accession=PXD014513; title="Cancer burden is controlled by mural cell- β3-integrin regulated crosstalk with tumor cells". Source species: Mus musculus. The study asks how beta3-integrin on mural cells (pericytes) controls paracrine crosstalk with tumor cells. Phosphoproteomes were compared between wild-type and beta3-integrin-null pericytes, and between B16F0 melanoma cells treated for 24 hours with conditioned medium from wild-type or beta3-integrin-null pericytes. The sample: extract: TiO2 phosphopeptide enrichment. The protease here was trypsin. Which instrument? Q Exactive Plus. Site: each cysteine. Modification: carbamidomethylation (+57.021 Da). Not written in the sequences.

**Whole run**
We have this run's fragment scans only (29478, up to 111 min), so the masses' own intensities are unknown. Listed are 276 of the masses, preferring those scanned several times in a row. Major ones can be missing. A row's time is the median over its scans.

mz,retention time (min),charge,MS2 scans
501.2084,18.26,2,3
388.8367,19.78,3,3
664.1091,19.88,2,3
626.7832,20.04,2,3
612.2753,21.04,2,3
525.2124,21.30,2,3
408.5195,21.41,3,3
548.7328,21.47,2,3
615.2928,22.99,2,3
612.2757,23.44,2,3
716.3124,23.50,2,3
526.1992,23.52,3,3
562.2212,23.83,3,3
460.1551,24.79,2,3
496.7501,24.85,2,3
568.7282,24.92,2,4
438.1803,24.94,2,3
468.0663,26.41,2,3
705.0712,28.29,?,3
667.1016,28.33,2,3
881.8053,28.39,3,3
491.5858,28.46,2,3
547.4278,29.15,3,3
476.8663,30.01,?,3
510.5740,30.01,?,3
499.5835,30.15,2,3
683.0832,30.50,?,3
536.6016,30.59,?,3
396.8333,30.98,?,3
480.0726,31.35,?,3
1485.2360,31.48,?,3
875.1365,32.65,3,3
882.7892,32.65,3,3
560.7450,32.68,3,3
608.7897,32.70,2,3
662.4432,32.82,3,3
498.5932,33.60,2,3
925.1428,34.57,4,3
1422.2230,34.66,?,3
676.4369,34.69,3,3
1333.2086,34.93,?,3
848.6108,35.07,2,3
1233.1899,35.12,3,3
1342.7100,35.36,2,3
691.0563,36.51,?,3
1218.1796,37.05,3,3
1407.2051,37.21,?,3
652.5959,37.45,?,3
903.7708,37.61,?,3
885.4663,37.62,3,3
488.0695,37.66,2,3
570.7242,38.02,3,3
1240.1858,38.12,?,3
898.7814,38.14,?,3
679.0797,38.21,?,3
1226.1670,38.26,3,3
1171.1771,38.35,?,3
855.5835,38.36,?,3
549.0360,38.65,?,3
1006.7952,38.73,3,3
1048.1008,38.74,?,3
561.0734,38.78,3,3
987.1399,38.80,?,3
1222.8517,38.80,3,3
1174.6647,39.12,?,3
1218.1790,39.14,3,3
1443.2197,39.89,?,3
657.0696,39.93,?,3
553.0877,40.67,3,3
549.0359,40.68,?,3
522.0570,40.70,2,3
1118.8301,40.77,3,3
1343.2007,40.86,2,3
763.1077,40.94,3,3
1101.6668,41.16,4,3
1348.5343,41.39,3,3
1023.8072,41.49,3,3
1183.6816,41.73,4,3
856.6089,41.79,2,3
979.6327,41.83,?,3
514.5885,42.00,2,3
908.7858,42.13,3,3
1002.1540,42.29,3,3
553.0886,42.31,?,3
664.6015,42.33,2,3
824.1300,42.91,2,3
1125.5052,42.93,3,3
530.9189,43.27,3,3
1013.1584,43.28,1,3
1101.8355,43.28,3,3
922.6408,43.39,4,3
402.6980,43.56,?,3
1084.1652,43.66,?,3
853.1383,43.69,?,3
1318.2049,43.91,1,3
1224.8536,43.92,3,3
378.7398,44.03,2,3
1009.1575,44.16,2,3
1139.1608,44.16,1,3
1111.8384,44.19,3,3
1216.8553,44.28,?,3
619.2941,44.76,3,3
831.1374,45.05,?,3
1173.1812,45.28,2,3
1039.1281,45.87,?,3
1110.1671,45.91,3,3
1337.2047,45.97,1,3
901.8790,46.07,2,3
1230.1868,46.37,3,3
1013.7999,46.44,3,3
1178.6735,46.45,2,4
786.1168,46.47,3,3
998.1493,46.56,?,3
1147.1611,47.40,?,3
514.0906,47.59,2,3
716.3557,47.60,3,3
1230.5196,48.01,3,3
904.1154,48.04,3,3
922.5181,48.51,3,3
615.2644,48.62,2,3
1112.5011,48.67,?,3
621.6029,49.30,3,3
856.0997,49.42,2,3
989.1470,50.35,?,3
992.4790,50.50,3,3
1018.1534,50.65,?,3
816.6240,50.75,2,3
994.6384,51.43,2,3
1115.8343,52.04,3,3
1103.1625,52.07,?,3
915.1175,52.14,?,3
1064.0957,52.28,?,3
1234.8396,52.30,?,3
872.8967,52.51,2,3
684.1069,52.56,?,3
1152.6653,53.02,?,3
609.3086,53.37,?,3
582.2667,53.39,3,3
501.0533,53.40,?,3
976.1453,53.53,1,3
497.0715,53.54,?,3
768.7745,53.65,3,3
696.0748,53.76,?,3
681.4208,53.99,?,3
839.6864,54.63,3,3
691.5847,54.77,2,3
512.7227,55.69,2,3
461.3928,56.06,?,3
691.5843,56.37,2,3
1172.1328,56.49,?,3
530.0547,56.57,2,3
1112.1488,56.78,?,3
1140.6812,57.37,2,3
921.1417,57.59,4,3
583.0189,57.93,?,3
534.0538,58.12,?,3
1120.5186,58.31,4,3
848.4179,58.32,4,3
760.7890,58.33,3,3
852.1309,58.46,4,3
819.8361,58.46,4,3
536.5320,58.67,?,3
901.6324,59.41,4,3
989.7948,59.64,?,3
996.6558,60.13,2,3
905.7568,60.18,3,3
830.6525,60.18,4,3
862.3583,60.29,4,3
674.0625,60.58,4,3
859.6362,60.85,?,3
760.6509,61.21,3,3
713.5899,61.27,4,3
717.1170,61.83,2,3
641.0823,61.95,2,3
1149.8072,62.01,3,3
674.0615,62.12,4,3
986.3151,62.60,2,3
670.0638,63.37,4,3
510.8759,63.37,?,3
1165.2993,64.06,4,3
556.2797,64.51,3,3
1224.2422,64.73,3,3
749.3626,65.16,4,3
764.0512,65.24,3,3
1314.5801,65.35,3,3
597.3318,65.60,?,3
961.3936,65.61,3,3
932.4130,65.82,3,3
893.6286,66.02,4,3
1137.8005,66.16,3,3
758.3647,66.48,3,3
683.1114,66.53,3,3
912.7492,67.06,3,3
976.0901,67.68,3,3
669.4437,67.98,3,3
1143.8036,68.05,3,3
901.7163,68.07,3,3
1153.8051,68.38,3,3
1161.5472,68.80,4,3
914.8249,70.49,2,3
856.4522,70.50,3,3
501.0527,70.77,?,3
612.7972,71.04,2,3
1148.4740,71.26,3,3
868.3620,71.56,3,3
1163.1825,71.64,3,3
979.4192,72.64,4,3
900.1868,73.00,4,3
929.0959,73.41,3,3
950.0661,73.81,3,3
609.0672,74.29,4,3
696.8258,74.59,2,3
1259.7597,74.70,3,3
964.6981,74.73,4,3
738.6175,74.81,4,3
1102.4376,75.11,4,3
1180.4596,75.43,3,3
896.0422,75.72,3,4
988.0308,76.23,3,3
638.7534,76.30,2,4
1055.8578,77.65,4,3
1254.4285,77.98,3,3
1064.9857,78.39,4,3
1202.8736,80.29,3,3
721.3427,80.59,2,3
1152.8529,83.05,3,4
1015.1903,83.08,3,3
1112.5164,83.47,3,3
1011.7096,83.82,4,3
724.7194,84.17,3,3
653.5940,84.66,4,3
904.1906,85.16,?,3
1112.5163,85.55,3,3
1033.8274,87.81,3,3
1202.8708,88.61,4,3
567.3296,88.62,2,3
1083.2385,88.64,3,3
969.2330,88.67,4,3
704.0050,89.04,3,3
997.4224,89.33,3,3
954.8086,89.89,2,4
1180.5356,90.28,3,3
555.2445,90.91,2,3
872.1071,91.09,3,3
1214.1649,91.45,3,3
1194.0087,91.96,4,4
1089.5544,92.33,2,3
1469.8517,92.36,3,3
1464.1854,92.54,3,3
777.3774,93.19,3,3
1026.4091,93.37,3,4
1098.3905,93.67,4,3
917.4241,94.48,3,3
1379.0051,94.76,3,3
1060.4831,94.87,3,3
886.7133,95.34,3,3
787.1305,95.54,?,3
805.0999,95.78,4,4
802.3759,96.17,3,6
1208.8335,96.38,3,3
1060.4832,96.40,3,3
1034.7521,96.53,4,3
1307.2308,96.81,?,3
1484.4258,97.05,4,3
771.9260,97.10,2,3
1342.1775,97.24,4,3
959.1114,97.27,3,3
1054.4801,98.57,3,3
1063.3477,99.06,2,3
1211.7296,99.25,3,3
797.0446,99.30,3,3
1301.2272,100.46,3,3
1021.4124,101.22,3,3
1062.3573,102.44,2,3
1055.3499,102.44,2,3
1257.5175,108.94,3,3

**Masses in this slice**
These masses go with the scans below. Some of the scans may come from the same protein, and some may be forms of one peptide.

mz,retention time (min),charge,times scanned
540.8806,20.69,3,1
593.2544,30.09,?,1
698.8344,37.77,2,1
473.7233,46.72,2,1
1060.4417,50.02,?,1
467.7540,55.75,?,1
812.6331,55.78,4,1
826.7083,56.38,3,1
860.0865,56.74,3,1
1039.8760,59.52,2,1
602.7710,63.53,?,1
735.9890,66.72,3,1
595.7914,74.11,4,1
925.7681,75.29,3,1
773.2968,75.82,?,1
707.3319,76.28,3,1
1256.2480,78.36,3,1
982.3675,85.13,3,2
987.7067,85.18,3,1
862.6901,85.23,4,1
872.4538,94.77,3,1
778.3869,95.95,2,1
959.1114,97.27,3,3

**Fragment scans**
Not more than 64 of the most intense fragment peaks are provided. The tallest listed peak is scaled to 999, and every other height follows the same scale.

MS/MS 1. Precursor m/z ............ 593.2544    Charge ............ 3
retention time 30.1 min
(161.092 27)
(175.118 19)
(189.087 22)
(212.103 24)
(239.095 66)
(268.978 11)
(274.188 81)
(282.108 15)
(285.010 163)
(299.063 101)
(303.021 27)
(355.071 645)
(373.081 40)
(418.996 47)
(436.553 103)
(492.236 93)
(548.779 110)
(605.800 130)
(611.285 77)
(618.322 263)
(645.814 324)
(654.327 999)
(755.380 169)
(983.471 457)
Fragment matches: {"175.12": "y1", "274.19": "y2", "618.32": "y5", "755.38": "y6", "983.47": "y8", "492.24": "y8^2", "548.78": "y9^2", "605.80": "y10^2", "654.33": "y11^2", "189.09": "b2", "645.81": "y11-NH3^2", "161.09": "a2", "212.10": "internal-PN"}
Best hit: TSS[Phospho]DPNLNNHSQEVR, 0.80; or TS[Phospho]SDPNLNNHSQEVR, 0.10
Same sequence; the site is what is uncertain.
Protein: Phosphatidylinositol-3,5-bisphosphate 3-phosphatase MTMR4 (Mtmr4, Q91XS1)

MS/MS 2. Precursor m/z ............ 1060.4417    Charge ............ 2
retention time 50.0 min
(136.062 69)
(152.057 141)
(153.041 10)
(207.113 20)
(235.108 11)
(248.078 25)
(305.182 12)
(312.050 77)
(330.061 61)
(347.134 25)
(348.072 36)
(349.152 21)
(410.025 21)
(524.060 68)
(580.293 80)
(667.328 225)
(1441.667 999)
Fragment matches: {"305.18": "y3", "580.29": "y6", "667.33": "y7", "1441.67": "y15", "235.11": "b2", "349.15": "b3", "207.11": "a2"}
Best hit: SFNYS[Phospho]PSSSTSEVSSTSASK, 0.70; or SFNY[Phospho]SPSSSTSEVSSTSASK, 0.10
Same sequence; the site is what is uncertain.
Protein: Regulation of nuclear pre-mRNA domain-containing protein 2 (Rprd2, Q6NXI6), if the peptide is right

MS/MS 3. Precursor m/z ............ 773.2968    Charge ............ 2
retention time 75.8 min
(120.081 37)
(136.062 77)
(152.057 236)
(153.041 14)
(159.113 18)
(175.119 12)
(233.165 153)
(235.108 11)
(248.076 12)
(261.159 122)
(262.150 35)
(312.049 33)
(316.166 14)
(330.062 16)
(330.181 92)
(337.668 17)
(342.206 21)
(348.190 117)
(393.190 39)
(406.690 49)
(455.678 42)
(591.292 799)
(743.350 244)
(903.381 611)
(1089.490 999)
Fragment matches: {"175.12": "y1", "262.15": "y2", "393.19": "y3", "591.29": "y5", "261.16": "b2", "348.19": "b3", "337.67": "y6-H3PO4^2", "330.18": "b3-H2O", "233.17": "a2", "120.08": "imm(F)"}
Best hit: LFSVCS[Phospho]T[Phospho]PTMSR, 0.70; or LFS[Phospho]VCST[Phospho]PTMSR, 0.25
Same sequence; the site is what is uncertain.
Protein: TATA element modulatory factor (Tmf1, B9EKI3)

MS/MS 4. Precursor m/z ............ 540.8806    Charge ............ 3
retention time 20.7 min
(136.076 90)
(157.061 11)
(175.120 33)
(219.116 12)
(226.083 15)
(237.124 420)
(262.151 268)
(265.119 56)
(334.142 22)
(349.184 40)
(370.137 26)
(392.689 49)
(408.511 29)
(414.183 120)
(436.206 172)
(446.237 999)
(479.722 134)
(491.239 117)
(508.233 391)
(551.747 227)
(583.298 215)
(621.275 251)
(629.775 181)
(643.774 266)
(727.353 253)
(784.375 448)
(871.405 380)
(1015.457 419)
Fragment matches: {"175.12": "y1", "262.15": "y2", "349.18": "y3", "446.24": "y4", "583.30": "y5", "727.35": "y7", "784.38": "y8", "392.69": "y8^2", "871.41": "y9", "436.21": "y9^2", "479.72": "y10^2", "1015.46": "y11", "508.23": "y11^2", "551.75": "y12^2", "265.12": "b2", "629.78": "y14-H3PO4^2", "334.14": "b3-H3PO4", "237.12": "a2", "136.08": "imm(Y)"}
Best hit: TYS[Phospho]SSGSSGGSHPSSR, 0.95
Protein: Abl interactor 2 (Abi2, P62484)

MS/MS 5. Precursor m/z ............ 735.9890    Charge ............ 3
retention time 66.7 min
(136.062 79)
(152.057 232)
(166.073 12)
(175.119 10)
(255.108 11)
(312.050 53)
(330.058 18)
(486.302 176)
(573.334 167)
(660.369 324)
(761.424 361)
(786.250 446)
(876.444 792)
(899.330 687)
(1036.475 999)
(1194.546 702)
Fragment matches: {"175.12": "y1", "486.30": "y4", "573.33": "y5", "660.37": "y6", "761.42": "y7", "876.44": "y8", "1036.48": "y9", "1194.55": "y11", "786.25": "b6", "899.33": "b7"}
Best hit: TRS[Phospho]MDDLLSACDTSSPLTR, 0.75; or T[Phospho]RSMDDLLSACDTSSPLTR, 0.20
Same sequence; the site is what is uncertain.
Protein: Phosphatidylinositol-3,5-bisphosphate 3-phosphatase MTMR4 (Mtmr4, Q91XS1)

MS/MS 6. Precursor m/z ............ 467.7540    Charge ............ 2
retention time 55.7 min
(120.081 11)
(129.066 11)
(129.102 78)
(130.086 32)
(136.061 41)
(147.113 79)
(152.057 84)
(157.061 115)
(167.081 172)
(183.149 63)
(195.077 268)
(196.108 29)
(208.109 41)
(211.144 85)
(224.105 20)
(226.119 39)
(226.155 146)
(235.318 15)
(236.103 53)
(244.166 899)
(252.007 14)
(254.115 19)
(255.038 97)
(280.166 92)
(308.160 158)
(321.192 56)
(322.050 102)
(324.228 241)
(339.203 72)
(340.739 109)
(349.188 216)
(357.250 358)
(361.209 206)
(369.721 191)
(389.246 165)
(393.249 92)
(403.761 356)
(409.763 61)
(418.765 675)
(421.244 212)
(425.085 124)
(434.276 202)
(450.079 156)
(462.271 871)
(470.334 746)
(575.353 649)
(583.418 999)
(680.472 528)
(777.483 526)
Fragment matches: {"147.11": "y1", "244.17": "y2", "357.25": "y3", "470.33": "y4", "583.42": "y5", "680.47": "y6", "340.74": "y6^2", "255.04": "b2", "129.10": "y1-H2O", "130.09": "y1-NH3", "226.16": "y2-H2O", "157.06": "b2-H3PO4", "254.12": "b3-H3PO4", "418.77": "p-H3PO4^2", "183.15": "internal-PI-CO", "211.14": "internal-PI", "324.23": "internal-PII"}
Best hit: SS[Phospho]PIILPK, 0.70; or S[Phospho]SPIILPK, 0.25
Same sequence; the site is what is uncertain.
Protein: Cyclin-dependent kinase 12 (Cdk12, Q14AX6)

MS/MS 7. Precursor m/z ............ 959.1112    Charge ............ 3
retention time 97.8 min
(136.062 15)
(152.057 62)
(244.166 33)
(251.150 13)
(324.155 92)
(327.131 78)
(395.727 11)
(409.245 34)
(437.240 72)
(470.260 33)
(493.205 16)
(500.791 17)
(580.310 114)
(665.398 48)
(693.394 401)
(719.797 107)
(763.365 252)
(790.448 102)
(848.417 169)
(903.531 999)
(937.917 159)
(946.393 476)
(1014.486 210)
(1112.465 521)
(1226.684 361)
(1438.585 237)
Fragment matches: {"244.17": "y2", "470.26": "y4", "946.39": "y8", "251.15": "b2", "580.31": "b5", "693.39": "b6", "790.45": "b7", "395.73": "b7^2", "903.53": "b8", "500.79": "b9^2", "1226.68": "b11", "848.42": "y8-H3PO4", "1112.47": "y10-H3PO4", "1438.59": "y14-H3PO4", "719.80": "y14-H3PO4^2", "937.92": "y18-H3PO4^2", "665.40": "a6", "324.16": "internal-PPE", "327.13": "internal-PGGD", "437.24": "internal-LPPE"}
Best hit: HLLTDLPLPPELPGGDPS[Phospho]PPDS[Phospho]PEPK, 0.90
Protein: Cyclin-dependent kinase 12 (Cdk12, Q14AX6)

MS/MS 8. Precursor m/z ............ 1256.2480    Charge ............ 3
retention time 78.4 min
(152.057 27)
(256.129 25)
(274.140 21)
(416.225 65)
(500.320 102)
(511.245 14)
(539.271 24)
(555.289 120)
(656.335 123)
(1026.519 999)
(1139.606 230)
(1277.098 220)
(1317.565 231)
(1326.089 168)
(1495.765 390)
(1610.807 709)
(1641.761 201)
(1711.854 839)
Fragment matches: {"555.29": "y5", "656.34": "y6", "1026.52": "y10", "1139.61": "y11", "1495.77": "y15", "539.27": "b5-H3PO4", "1317.57": "b12-H3PO4", "256.13": "internal-SSV-H2O", "274.14": "internal-SSV"}
Best hit: ANQS[Phospho]RPNSS[Phospho]ALETLGGEALTNGGLELPSSVTPSHSK, 0.15; or ANQS[Phospho]RPNS[Phospho]SALETLGGEALTNGGLELPSSVTPSHSK, 0.15; or ANQSRPNS[Phospho]S[Phospho]ALETLGGEALTNGGLELPSSVTPSHSK, 0.10
Same sequence; the site is what is uncertain.
Protein: Serine/threonine-protein kinase 10 (Stk10, O55098), if the peptide is right

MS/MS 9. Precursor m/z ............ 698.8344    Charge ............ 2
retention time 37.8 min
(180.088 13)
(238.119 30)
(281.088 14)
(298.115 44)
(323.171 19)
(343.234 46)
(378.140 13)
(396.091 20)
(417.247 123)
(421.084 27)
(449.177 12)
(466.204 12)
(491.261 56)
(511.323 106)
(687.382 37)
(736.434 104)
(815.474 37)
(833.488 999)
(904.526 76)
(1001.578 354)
Fragment matches: {"343.23": "y3", "511.32": "y5", "736.43": "y7", "833.49": "y8", "417.25": "y8^2", "904.53": "y9", "1001.58": "y10", "396.09": "b3", "298.12": "b3-H3PO4", "466.20": "b5-H3PO4", "323.17": "internal-PPQ", "491.26": "internal-PAPPQ"}
Best hit: NNS[Phospho]PAPPQPAPVK, 0.99
Protein: Cyclin-dependent kinase 12 (Cdk12, Q14AX6)

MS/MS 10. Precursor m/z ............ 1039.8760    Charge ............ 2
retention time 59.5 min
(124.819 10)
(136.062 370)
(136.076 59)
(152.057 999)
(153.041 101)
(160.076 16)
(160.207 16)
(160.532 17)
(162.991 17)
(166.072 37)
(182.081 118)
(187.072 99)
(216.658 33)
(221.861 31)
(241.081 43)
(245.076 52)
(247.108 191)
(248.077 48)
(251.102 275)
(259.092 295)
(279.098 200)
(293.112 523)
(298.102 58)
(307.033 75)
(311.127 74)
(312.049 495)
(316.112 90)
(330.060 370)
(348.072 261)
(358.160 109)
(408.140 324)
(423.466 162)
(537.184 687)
Fragment matches: {"182.08": "y1", "311.13": "y2", "279.10": "b2", "408.14": "b3", "537.18": "b4", "293.11": "y2-H2O", "251.10": "a2", "298.10": "internal-EGE-H2O", "316.11": "internal-EGE", "358.16": "internal-EEV", "136.08": "imm(Y)"}
Best hit: DYEEVGADSAEGDDEGEEY, 0.80
Protein: Tubulin alpha-1C chain (Tuba1c, P68373), if the peptide is right

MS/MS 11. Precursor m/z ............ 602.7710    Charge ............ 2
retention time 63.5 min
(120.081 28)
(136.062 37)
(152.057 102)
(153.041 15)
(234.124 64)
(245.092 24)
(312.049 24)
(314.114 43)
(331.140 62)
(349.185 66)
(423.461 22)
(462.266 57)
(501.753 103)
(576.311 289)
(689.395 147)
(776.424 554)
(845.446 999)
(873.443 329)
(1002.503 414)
Fragment matches: {"349.19": "y3", "462.27": "y4", "576.31": "y5", "689.40": "y6", "776.42": "y7", "845.45": "y8-H3PO4", "245.09": "b2-NH3", "331.14": "b3-H3PO4", "234.12": "a2", "120.08": "imm(F)"}
Best hit: NFS[Phospho]SLNLSSR, 0.98
Protein: Mitogen-activated protein kinase kinase kinase 20 (Map3k20, Q9ESL4)

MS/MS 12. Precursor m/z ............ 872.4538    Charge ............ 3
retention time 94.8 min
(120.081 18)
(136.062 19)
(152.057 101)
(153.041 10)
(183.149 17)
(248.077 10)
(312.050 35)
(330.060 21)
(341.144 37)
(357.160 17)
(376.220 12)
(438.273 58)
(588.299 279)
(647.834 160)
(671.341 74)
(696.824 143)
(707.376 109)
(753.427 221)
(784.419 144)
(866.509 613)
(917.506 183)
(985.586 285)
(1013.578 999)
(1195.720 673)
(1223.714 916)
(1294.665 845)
Fragment matches: {"376.22": "y3", "588.30": "y5", "696.82": "y13^2", "753.43": "b7", "866.51": "b8", "1013.58": "b9", "1223.71": "b11", "671.34": "y6-H3PO4", "784.42": "y7-H3PO4", "1294.67": "y13-H3PO4", "647.83": "y13-H3PO4^2", "985.59": "a9", "1195.72": "a11", "341.14": "internal-PAGD", "120.08": "imm(F)"}
Best hit: ERPISLGIFPLPAGDGLLT[Phospho]PDTQK, 0.90
Protein: C-Jun-amino-terminal kinase-interacting protein 4 (Spag9, Q58A65)

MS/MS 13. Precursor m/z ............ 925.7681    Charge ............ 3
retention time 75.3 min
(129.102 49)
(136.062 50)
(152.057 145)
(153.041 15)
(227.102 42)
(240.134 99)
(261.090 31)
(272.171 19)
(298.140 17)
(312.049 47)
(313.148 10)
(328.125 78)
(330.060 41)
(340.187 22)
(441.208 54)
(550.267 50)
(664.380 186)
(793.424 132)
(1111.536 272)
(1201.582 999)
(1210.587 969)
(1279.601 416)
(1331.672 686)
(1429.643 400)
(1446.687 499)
Fragment matches: none made
Best hit: not identified

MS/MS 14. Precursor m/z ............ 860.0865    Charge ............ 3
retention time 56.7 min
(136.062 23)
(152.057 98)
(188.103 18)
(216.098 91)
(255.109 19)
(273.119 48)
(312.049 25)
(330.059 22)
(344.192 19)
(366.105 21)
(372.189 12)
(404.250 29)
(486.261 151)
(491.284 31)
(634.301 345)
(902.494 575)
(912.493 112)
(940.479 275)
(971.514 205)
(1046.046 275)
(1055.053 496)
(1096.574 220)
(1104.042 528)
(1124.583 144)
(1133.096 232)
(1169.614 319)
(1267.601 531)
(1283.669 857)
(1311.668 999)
Fragment matches: {"404.25": "y4", "491.28": "y5", "902.49": "y9", "1267.60": "y12", "634.30": "y12^2", "1104.04": "y22^2", "216.10": "b2", "273.12": "b3", "372.19": "b4", "1311.67": "b14", "971.51": "y10-H3PO4", "486.26": "y10-H3PO4^2", "1169.61": "y12-H3PO4", "1055.05": "y22-H3PO4^2", "1133.10": "y24-H3PO4^2", "255.11": "b3-H2O", "188.10": "a2", "344.19": "a4", "1283.67": "a14", "366.11": "internal-PTS[Phospho]"}
Best hit: NTGVSSASRPSPGIPTS[Phospho]PSNLSSGLK, 0.90
Protein: Regulation of nuclear pre-mRNA domain-containing protein 2 (Rprd2, Q6NXI6)

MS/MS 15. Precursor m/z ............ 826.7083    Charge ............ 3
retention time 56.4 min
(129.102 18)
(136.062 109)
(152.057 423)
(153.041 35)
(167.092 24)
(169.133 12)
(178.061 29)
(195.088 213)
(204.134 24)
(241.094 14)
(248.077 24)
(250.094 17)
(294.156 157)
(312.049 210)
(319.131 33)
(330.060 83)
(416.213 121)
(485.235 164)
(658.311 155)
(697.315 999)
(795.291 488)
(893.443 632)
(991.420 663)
Fragment matches: {"204.13": "y2", "416.21": "y4", "795.29": "y7", "991.42": "y9", "195.09": "b2", "294.16": "b3", "658.31": "b12^2", "129.10": "y1-H2O", "485.24": "y5-H3PO4", "697.32": "y7-H3PO4", "893.44": "y9-H3PO4", "167.09": "a2"}
Best hit: GHVTWSLHGPENATPVPDS[Phospho]PDGK, 0.90
Protein: Tyrosine-protein phosphatase non-receptor type 12 (Ptpn12, P35831)

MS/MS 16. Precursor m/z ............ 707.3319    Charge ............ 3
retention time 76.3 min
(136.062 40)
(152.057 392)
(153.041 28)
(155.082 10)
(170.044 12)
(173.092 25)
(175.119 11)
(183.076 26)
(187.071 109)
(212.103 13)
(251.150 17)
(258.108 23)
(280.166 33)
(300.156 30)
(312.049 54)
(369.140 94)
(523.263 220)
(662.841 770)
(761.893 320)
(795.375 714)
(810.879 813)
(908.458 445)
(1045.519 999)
Fragment matches: {"175.12": "y1", "795.38": "y7", "908.46": "y8", "1045.52": "y9", "523.26": "y9^2", "810.88": "y14^2", "258.11": "b3", "662.84": "y12-H3PO4^2", "761.89": "y14-H3PO4^2", "183.08": "b2-H2O", "369.14": "b4-H2O", "173.09": "a2", "187.07": "internal-GE", "251.15": "internal-LH", "300.16": "internal-GEL"}
Best hit: EAGELPTS[Phospho]PLHLFSSANNR, 0.90
Protein: Lethal(3)malignant brain tumor-like protein 2 (L3mbtl2, P59178)

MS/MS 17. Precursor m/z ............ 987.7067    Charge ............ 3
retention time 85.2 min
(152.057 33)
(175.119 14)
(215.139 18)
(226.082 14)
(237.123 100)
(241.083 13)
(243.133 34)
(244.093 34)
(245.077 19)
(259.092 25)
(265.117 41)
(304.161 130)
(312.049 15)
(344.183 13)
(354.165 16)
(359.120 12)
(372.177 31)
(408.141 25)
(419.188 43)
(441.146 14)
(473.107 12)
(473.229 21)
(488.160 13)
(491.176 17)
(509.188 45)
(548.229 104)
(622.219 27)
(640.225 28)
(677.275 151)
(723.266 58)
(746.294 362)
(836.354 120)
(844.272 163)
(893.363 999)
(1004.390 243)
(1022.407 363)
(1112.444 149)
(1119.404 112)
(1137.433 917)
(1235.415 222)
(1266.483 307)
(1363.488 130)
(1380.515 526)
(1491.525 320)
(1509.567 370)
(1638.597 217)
Fragment matches: {"175.12": "y1", "304.16": "y2", "419.19": "y3", "548.23": "y4", "677.28": "y5", "844.27": "y6", "1235.42": "y9", "265.12": "b2", "509.19": "b4", "640.23": "b5", "1112.44": "b9", "746.29": "y6-H3PO4", "893.36": "y7-H3PO4", "1022.41": "y8-H3PO4", "1137.43": "y9-H3PO4", "1266.48": "y10-H3PO4", "1380.52": "y11-H3PO4", "1509.57": "y12-H3PO4", "1638.60": "y13-H3PO4", "491.18": "b4-H2O", "622.22": "b5-H2O", "723.27": "b6-H2O", "836.35": "b7-H2O", "237.12": "a2", "215.14": "internal-TL", "226.08": "internal-EN-H2O", "241.08": "internal-EE-H2O", "243.13": "internal-LE", "244.09": "internal-EN", "245.08": "internal-ED", "259.09": "internal-EE", "344.18": "internal-TLE", "354.17": "internal-LEE-H2O", "359.12": "internal-NED", "372.18": "internal-LEE", "408.14": "internal-YED", "488.16": "internal-ENED"}
Best hit: TYEDMTLEELEENEDEFS[Phospho]EEDER, 0.99
Protein: Phosducin-like protein 3 (Pdcl3, Q8BVF2)

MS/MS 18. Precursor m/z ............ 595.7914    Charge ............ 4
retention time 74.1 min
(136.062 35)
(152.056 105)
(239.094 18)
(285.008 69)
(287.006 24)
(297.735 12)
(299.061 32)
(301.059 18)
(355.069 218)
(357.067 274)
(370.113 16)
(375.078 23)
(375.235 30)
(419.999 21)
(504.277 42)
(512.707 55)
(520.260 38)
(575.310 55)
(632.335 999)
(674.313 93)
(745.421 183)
Fragment matches: {"375.24": "y3", "504.28": "y4", "575.31": "y5", "632.34": "y6", "745.42": "y7", "512.71": "b8^2", "674.31": "b11^2", "520.26": "b9-H3PO4^2"}
Best hit: HS[Phospho]SIS[Phospho]PVRLPLNSSLGAELSR, 0.60; or HSS[Phospho]IS[Phospho]PVRLPLNSSLGAELSR, 0.20; or HS[Phospho]S[Phospho]ISPVRLPLNSSLGAELSR, 0.05
Same sequence; the site is what is uncertain.
Protein: Cyclin-dependent kinase 12 (Cdk12, Q14AX6)

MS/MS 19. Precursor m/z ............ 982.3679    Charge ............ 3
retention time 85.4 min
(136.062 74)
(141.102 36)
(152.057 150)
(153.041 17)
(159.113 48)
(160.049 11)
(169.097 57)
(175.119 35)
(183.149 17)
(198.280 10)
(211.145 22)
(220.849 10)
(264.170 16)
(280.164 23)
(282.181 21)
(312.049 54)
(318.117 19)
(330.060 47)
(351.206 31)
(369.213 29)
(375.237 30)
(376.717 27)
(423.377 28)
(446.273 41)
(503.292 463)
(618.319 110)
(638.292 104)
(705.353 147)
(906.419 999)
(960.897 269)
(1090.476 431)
Fragment matches: {"175.12": "y1", "375.24": "y3", "446.27": "y4", "503.29": "y5", "618.32": "y6", "705.35": "y7", "906.42": "y10", "169.10": "b2", "282.18": "b3", "369.21": "b4", "1090.48": "y12-H3PO4", "264.17": "b3-H2O", "351.21": "b4-H2O", "141.10": "a2", "183.15": "internal-PL-CO", "211.15": "internal-PL"}
Best hit: APLSFT[Phospho]NPLHS[Phospho]DDSDS[Phospho]DGGSSDGAVTR, 0.30; or APLSFTNPLHS[Phospho]DDS[Phospho]DS[Phospho]DGGSSDGAVTR, 0.15; or APLSFT[Phospho]NPLHSDDS[Phospho]DS[Phospho]DGGSSDGAVTR, 0.10; or APLSFT[Phospho]NPLHS[Phospho]DDS[Phospho]DSDGGSSDGAVTR, 0.10
Same sequence; the site is what is uncertain.
Protein: Tyrosine-protein phosphatase non-receptor type 12 (Ptpn12, P35831), if the peptide is right

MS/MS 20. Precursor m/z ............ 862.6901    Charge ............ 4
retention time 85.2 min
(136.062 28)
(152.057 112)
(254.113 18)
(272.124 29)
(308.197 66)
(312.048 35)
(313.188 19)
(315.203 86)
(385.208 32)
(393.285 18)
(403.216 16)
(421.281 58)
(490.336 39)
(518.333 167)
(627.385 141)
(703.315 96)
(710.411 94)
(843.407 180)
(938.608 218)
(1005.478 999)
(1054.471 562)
Fragment matches: {"315.20": "y3", "627.39": "y6", "1054.47": "y19^2", "703.32": "y19^3", "843.41": "y23^3", "403.22": "b4", "710.41": "b7", "1005.48": "y19-H3PO4^2", "272.12": "b3-H2O", "385.21": "b4-H2O", "308.20": "internal-LPP", "313.19": "internal-PSK", "421.28": "internal-LPPL", "518.33": "internal-PPLPL"}
Best hit: TSTLPPLPLPPLLPGDDDMDS[Phospho]PKETLPSKPAK, 0.50; or TSTLPPLPLPPLLPGDDDMDSPKET[Phospho]LPSKPAK, 0.10
Same sequence; the site is what is uncertain.
Protein: Cyclin-dependent kinase 12 (Cdk12, Q14AX6), if the peptide is right

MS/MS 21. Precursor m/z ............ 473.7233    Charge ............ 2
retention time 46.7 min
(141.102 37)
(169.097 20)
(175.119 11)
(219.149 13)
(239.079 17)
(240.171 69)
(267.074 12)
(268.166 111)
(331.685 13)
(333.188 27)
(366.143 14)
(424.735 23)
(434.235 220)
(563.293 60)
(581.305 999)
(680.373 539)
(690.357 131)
Fragment matches: {"175.12": "y1", "333.19": "y3", "434.24": "y4", "581.31": "y5", "680.37": "y6", "267.07": "b2", "366.14": "b3", "563.29": "y5-H2O", "331.69": "y6-H2O^2", "169.10": "b2-H3PO4", "268.17": "b3-H3PO4", "239.08": "a2", "424.74": "p-H3PO4^2"}
Best hit: S[Phospho]VVFTSAR, 0.99
Protein: Carbonic anhydrase 14 (Ca14, Q9WVT6)

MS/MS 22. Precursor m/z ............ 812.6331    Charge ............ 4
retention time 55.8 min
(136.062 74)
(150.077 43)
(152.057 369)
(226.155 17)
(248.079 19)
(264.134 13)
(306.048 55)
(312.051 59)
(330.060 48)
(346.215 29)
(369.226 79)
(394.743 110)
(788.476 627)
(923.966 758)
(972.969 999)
Fragment matches: {"369.23": "y3", "346.22": "y6^2", "788.48": "y7", "394.74": "y7^2", "972.97": "y17^2", "923.97": "y17-H3PO4^2", "226.16": "internal-PK"}
Best hit: IADGNEITTGTMVSSIDSEKQDS[Phospho]PPPKPPR, 0.30; or IADGNEITTGTMVSSIDS[Phospho]EKQDSPPPKPPR, 0.15; or IADGNEITTGTMVSS[Phospho]IDSEKQDSPPPKPPR, 0.10
Same sequence; the site is what is uncertain.
Protein: Tyrosine-protein phosphatase non-receptor type 12 (Ptpn12, P35831), if the peptide is right

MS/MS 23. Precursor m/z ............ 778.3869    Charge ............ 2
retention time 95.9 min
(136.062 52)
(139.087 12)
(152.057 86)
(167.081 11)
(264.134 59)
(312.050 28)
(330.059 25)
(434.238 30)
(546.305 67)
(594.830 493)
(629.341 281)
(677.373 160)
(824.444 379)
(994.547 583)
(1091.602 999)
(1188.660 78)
Fragment matches: {"677.37": "y6", "824.44": "y7", "994.55": "y9", "1091.60": "y10", "546.31": "y10^2", "1188.66": "y11", "594.83": "y11^2", "629.34": "y12-H3PO4^2"}
Best hit: LSS[Phospho]PPGLFGAFNIR, 0.90
Protein: Regulation of nuclear pre-mRNA domain-containing protein 2 (Rprd2, Q6NXI6)

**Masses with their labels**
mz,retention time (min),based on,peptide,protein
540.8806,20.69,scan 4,TYS[Phospho]SSGSSGGSHPSSR,Abi2
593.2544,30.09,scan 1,TSS[Phospho]DPNLNNHSQEVR (site uncertain),Mtmr4
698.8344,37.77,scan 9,NNS[Phospho]PAPPQPAPVK,Cdk12
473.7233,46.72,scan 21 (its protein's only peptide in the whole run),S[Phospho]VVFTSAR,Ca14 (rests on one peptide)
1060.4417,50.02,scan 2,SFNYS[Phospho]PSSSTSEVSSTSASK (uncertain),"Rprd2, if the peptide is right"
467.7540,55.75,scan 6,SS[Phospho]PIILPK (site uncertain),Cdk12
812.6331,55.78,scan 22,IADGNEITTGTMVSSIDSEKQDS[Phospho]PPPKPPR (only a guess),"Ptpn12, if the peptide is right"
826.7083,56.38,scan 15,GHVTWSLHGPENATPVPDS[Phospho]PDGK,Ptpn12
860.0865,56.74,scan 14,NTGVSSASRPSPGIPTS[Phospho]PSNLSSGLK,Rprd2
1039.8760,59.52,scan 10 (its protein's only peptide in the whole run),DYEEVGADSAEGDDEGEEY (uncertain),"Tuba1c, if the peptide is right (rests on one peptide)"
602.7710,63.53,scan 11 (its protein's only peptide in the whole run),NFS[Phospho]SLNLSSR,Map3k20 (rests on one peptide)
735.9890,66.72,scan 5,TRS[Phospho]MDDLLSACDTSSPLTR (site uncertain),Mtmr4
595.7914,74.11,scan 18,HS[Phospho]SIS[Phospho]PVRLPLNSSLGAELSR (site uncertain),Cdk12
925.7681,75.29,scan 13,unlabelled,-
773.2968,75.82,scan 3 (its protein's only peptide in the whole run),LFSVCS[Phospho]T[Phospho]PTMSR (site uncertain),Tmf1 (rests on one peptide)
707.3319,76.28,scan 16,EAGELPTS[Phospho]PLHLFSSANNR,L3mbtl2
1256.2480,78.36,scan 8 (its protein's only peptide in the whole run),ANQS[Phospho]RPNSS[Phospho]ALETLGGEALTNGGLELPSSVTPSHSK (only a guess),"Stk10, if the peptide is right (rests on one peptide)"
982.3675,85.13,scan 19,APLSFT[Phospho]NPLHS[Phospho]DDSDS[Phospho]DGGSSDGAVTR (only a guess),"Ptpn12, if the peptide is right"
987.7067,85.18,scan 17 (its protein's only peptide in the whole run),TYEDMTLEELEENEDEFS[Phospho]EEDER,Pdcl3 (rests on one peptide)
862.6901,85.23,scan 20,TSTLPPLPLPPLLPGDDDMDS[Phospho]PKETLPSKPAK (uncertain),"Cdk12, if the peptide is right"
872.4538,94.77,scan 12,ERPISLGIFPLPAGDGLLT[Phospho]PDTQK,Spag9
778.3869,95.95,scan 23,LSS[Phospho]PPGLFGAFNIR,Rprd2
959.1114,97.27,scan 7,HLLTDLPLPPELPGGDPS[Phospho]PPDS[Phospho]PEPK,Cdk12

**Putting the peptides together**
- Scans 1 and 5: 2 peptides of Phosphatidylinositol-3,5-bisphosphate 3-phosphatase MTMR4 (Mtmr4, Q91XS1). These scans cover residues 608-641 of its 1190 residues.
- Scans 6, 7, 9 and 18: 4 peptides of Cyclin-dependent kinase 12 (Cdk12, Q14AX6). These scans cover residues 380-400, 421-428, 660-685 and 1077-1089 of its 1484 residues. Scan 20 may belong here too.
- Scans 14 and 23: 2 peptides of Regulation of nuclear pre-mRNA domain-containing protein 2 (Rprd2, Q6NXI6). These scans cover residues 488-513 and 925-938 of its 1469 residues. Scan 2 may belong here too.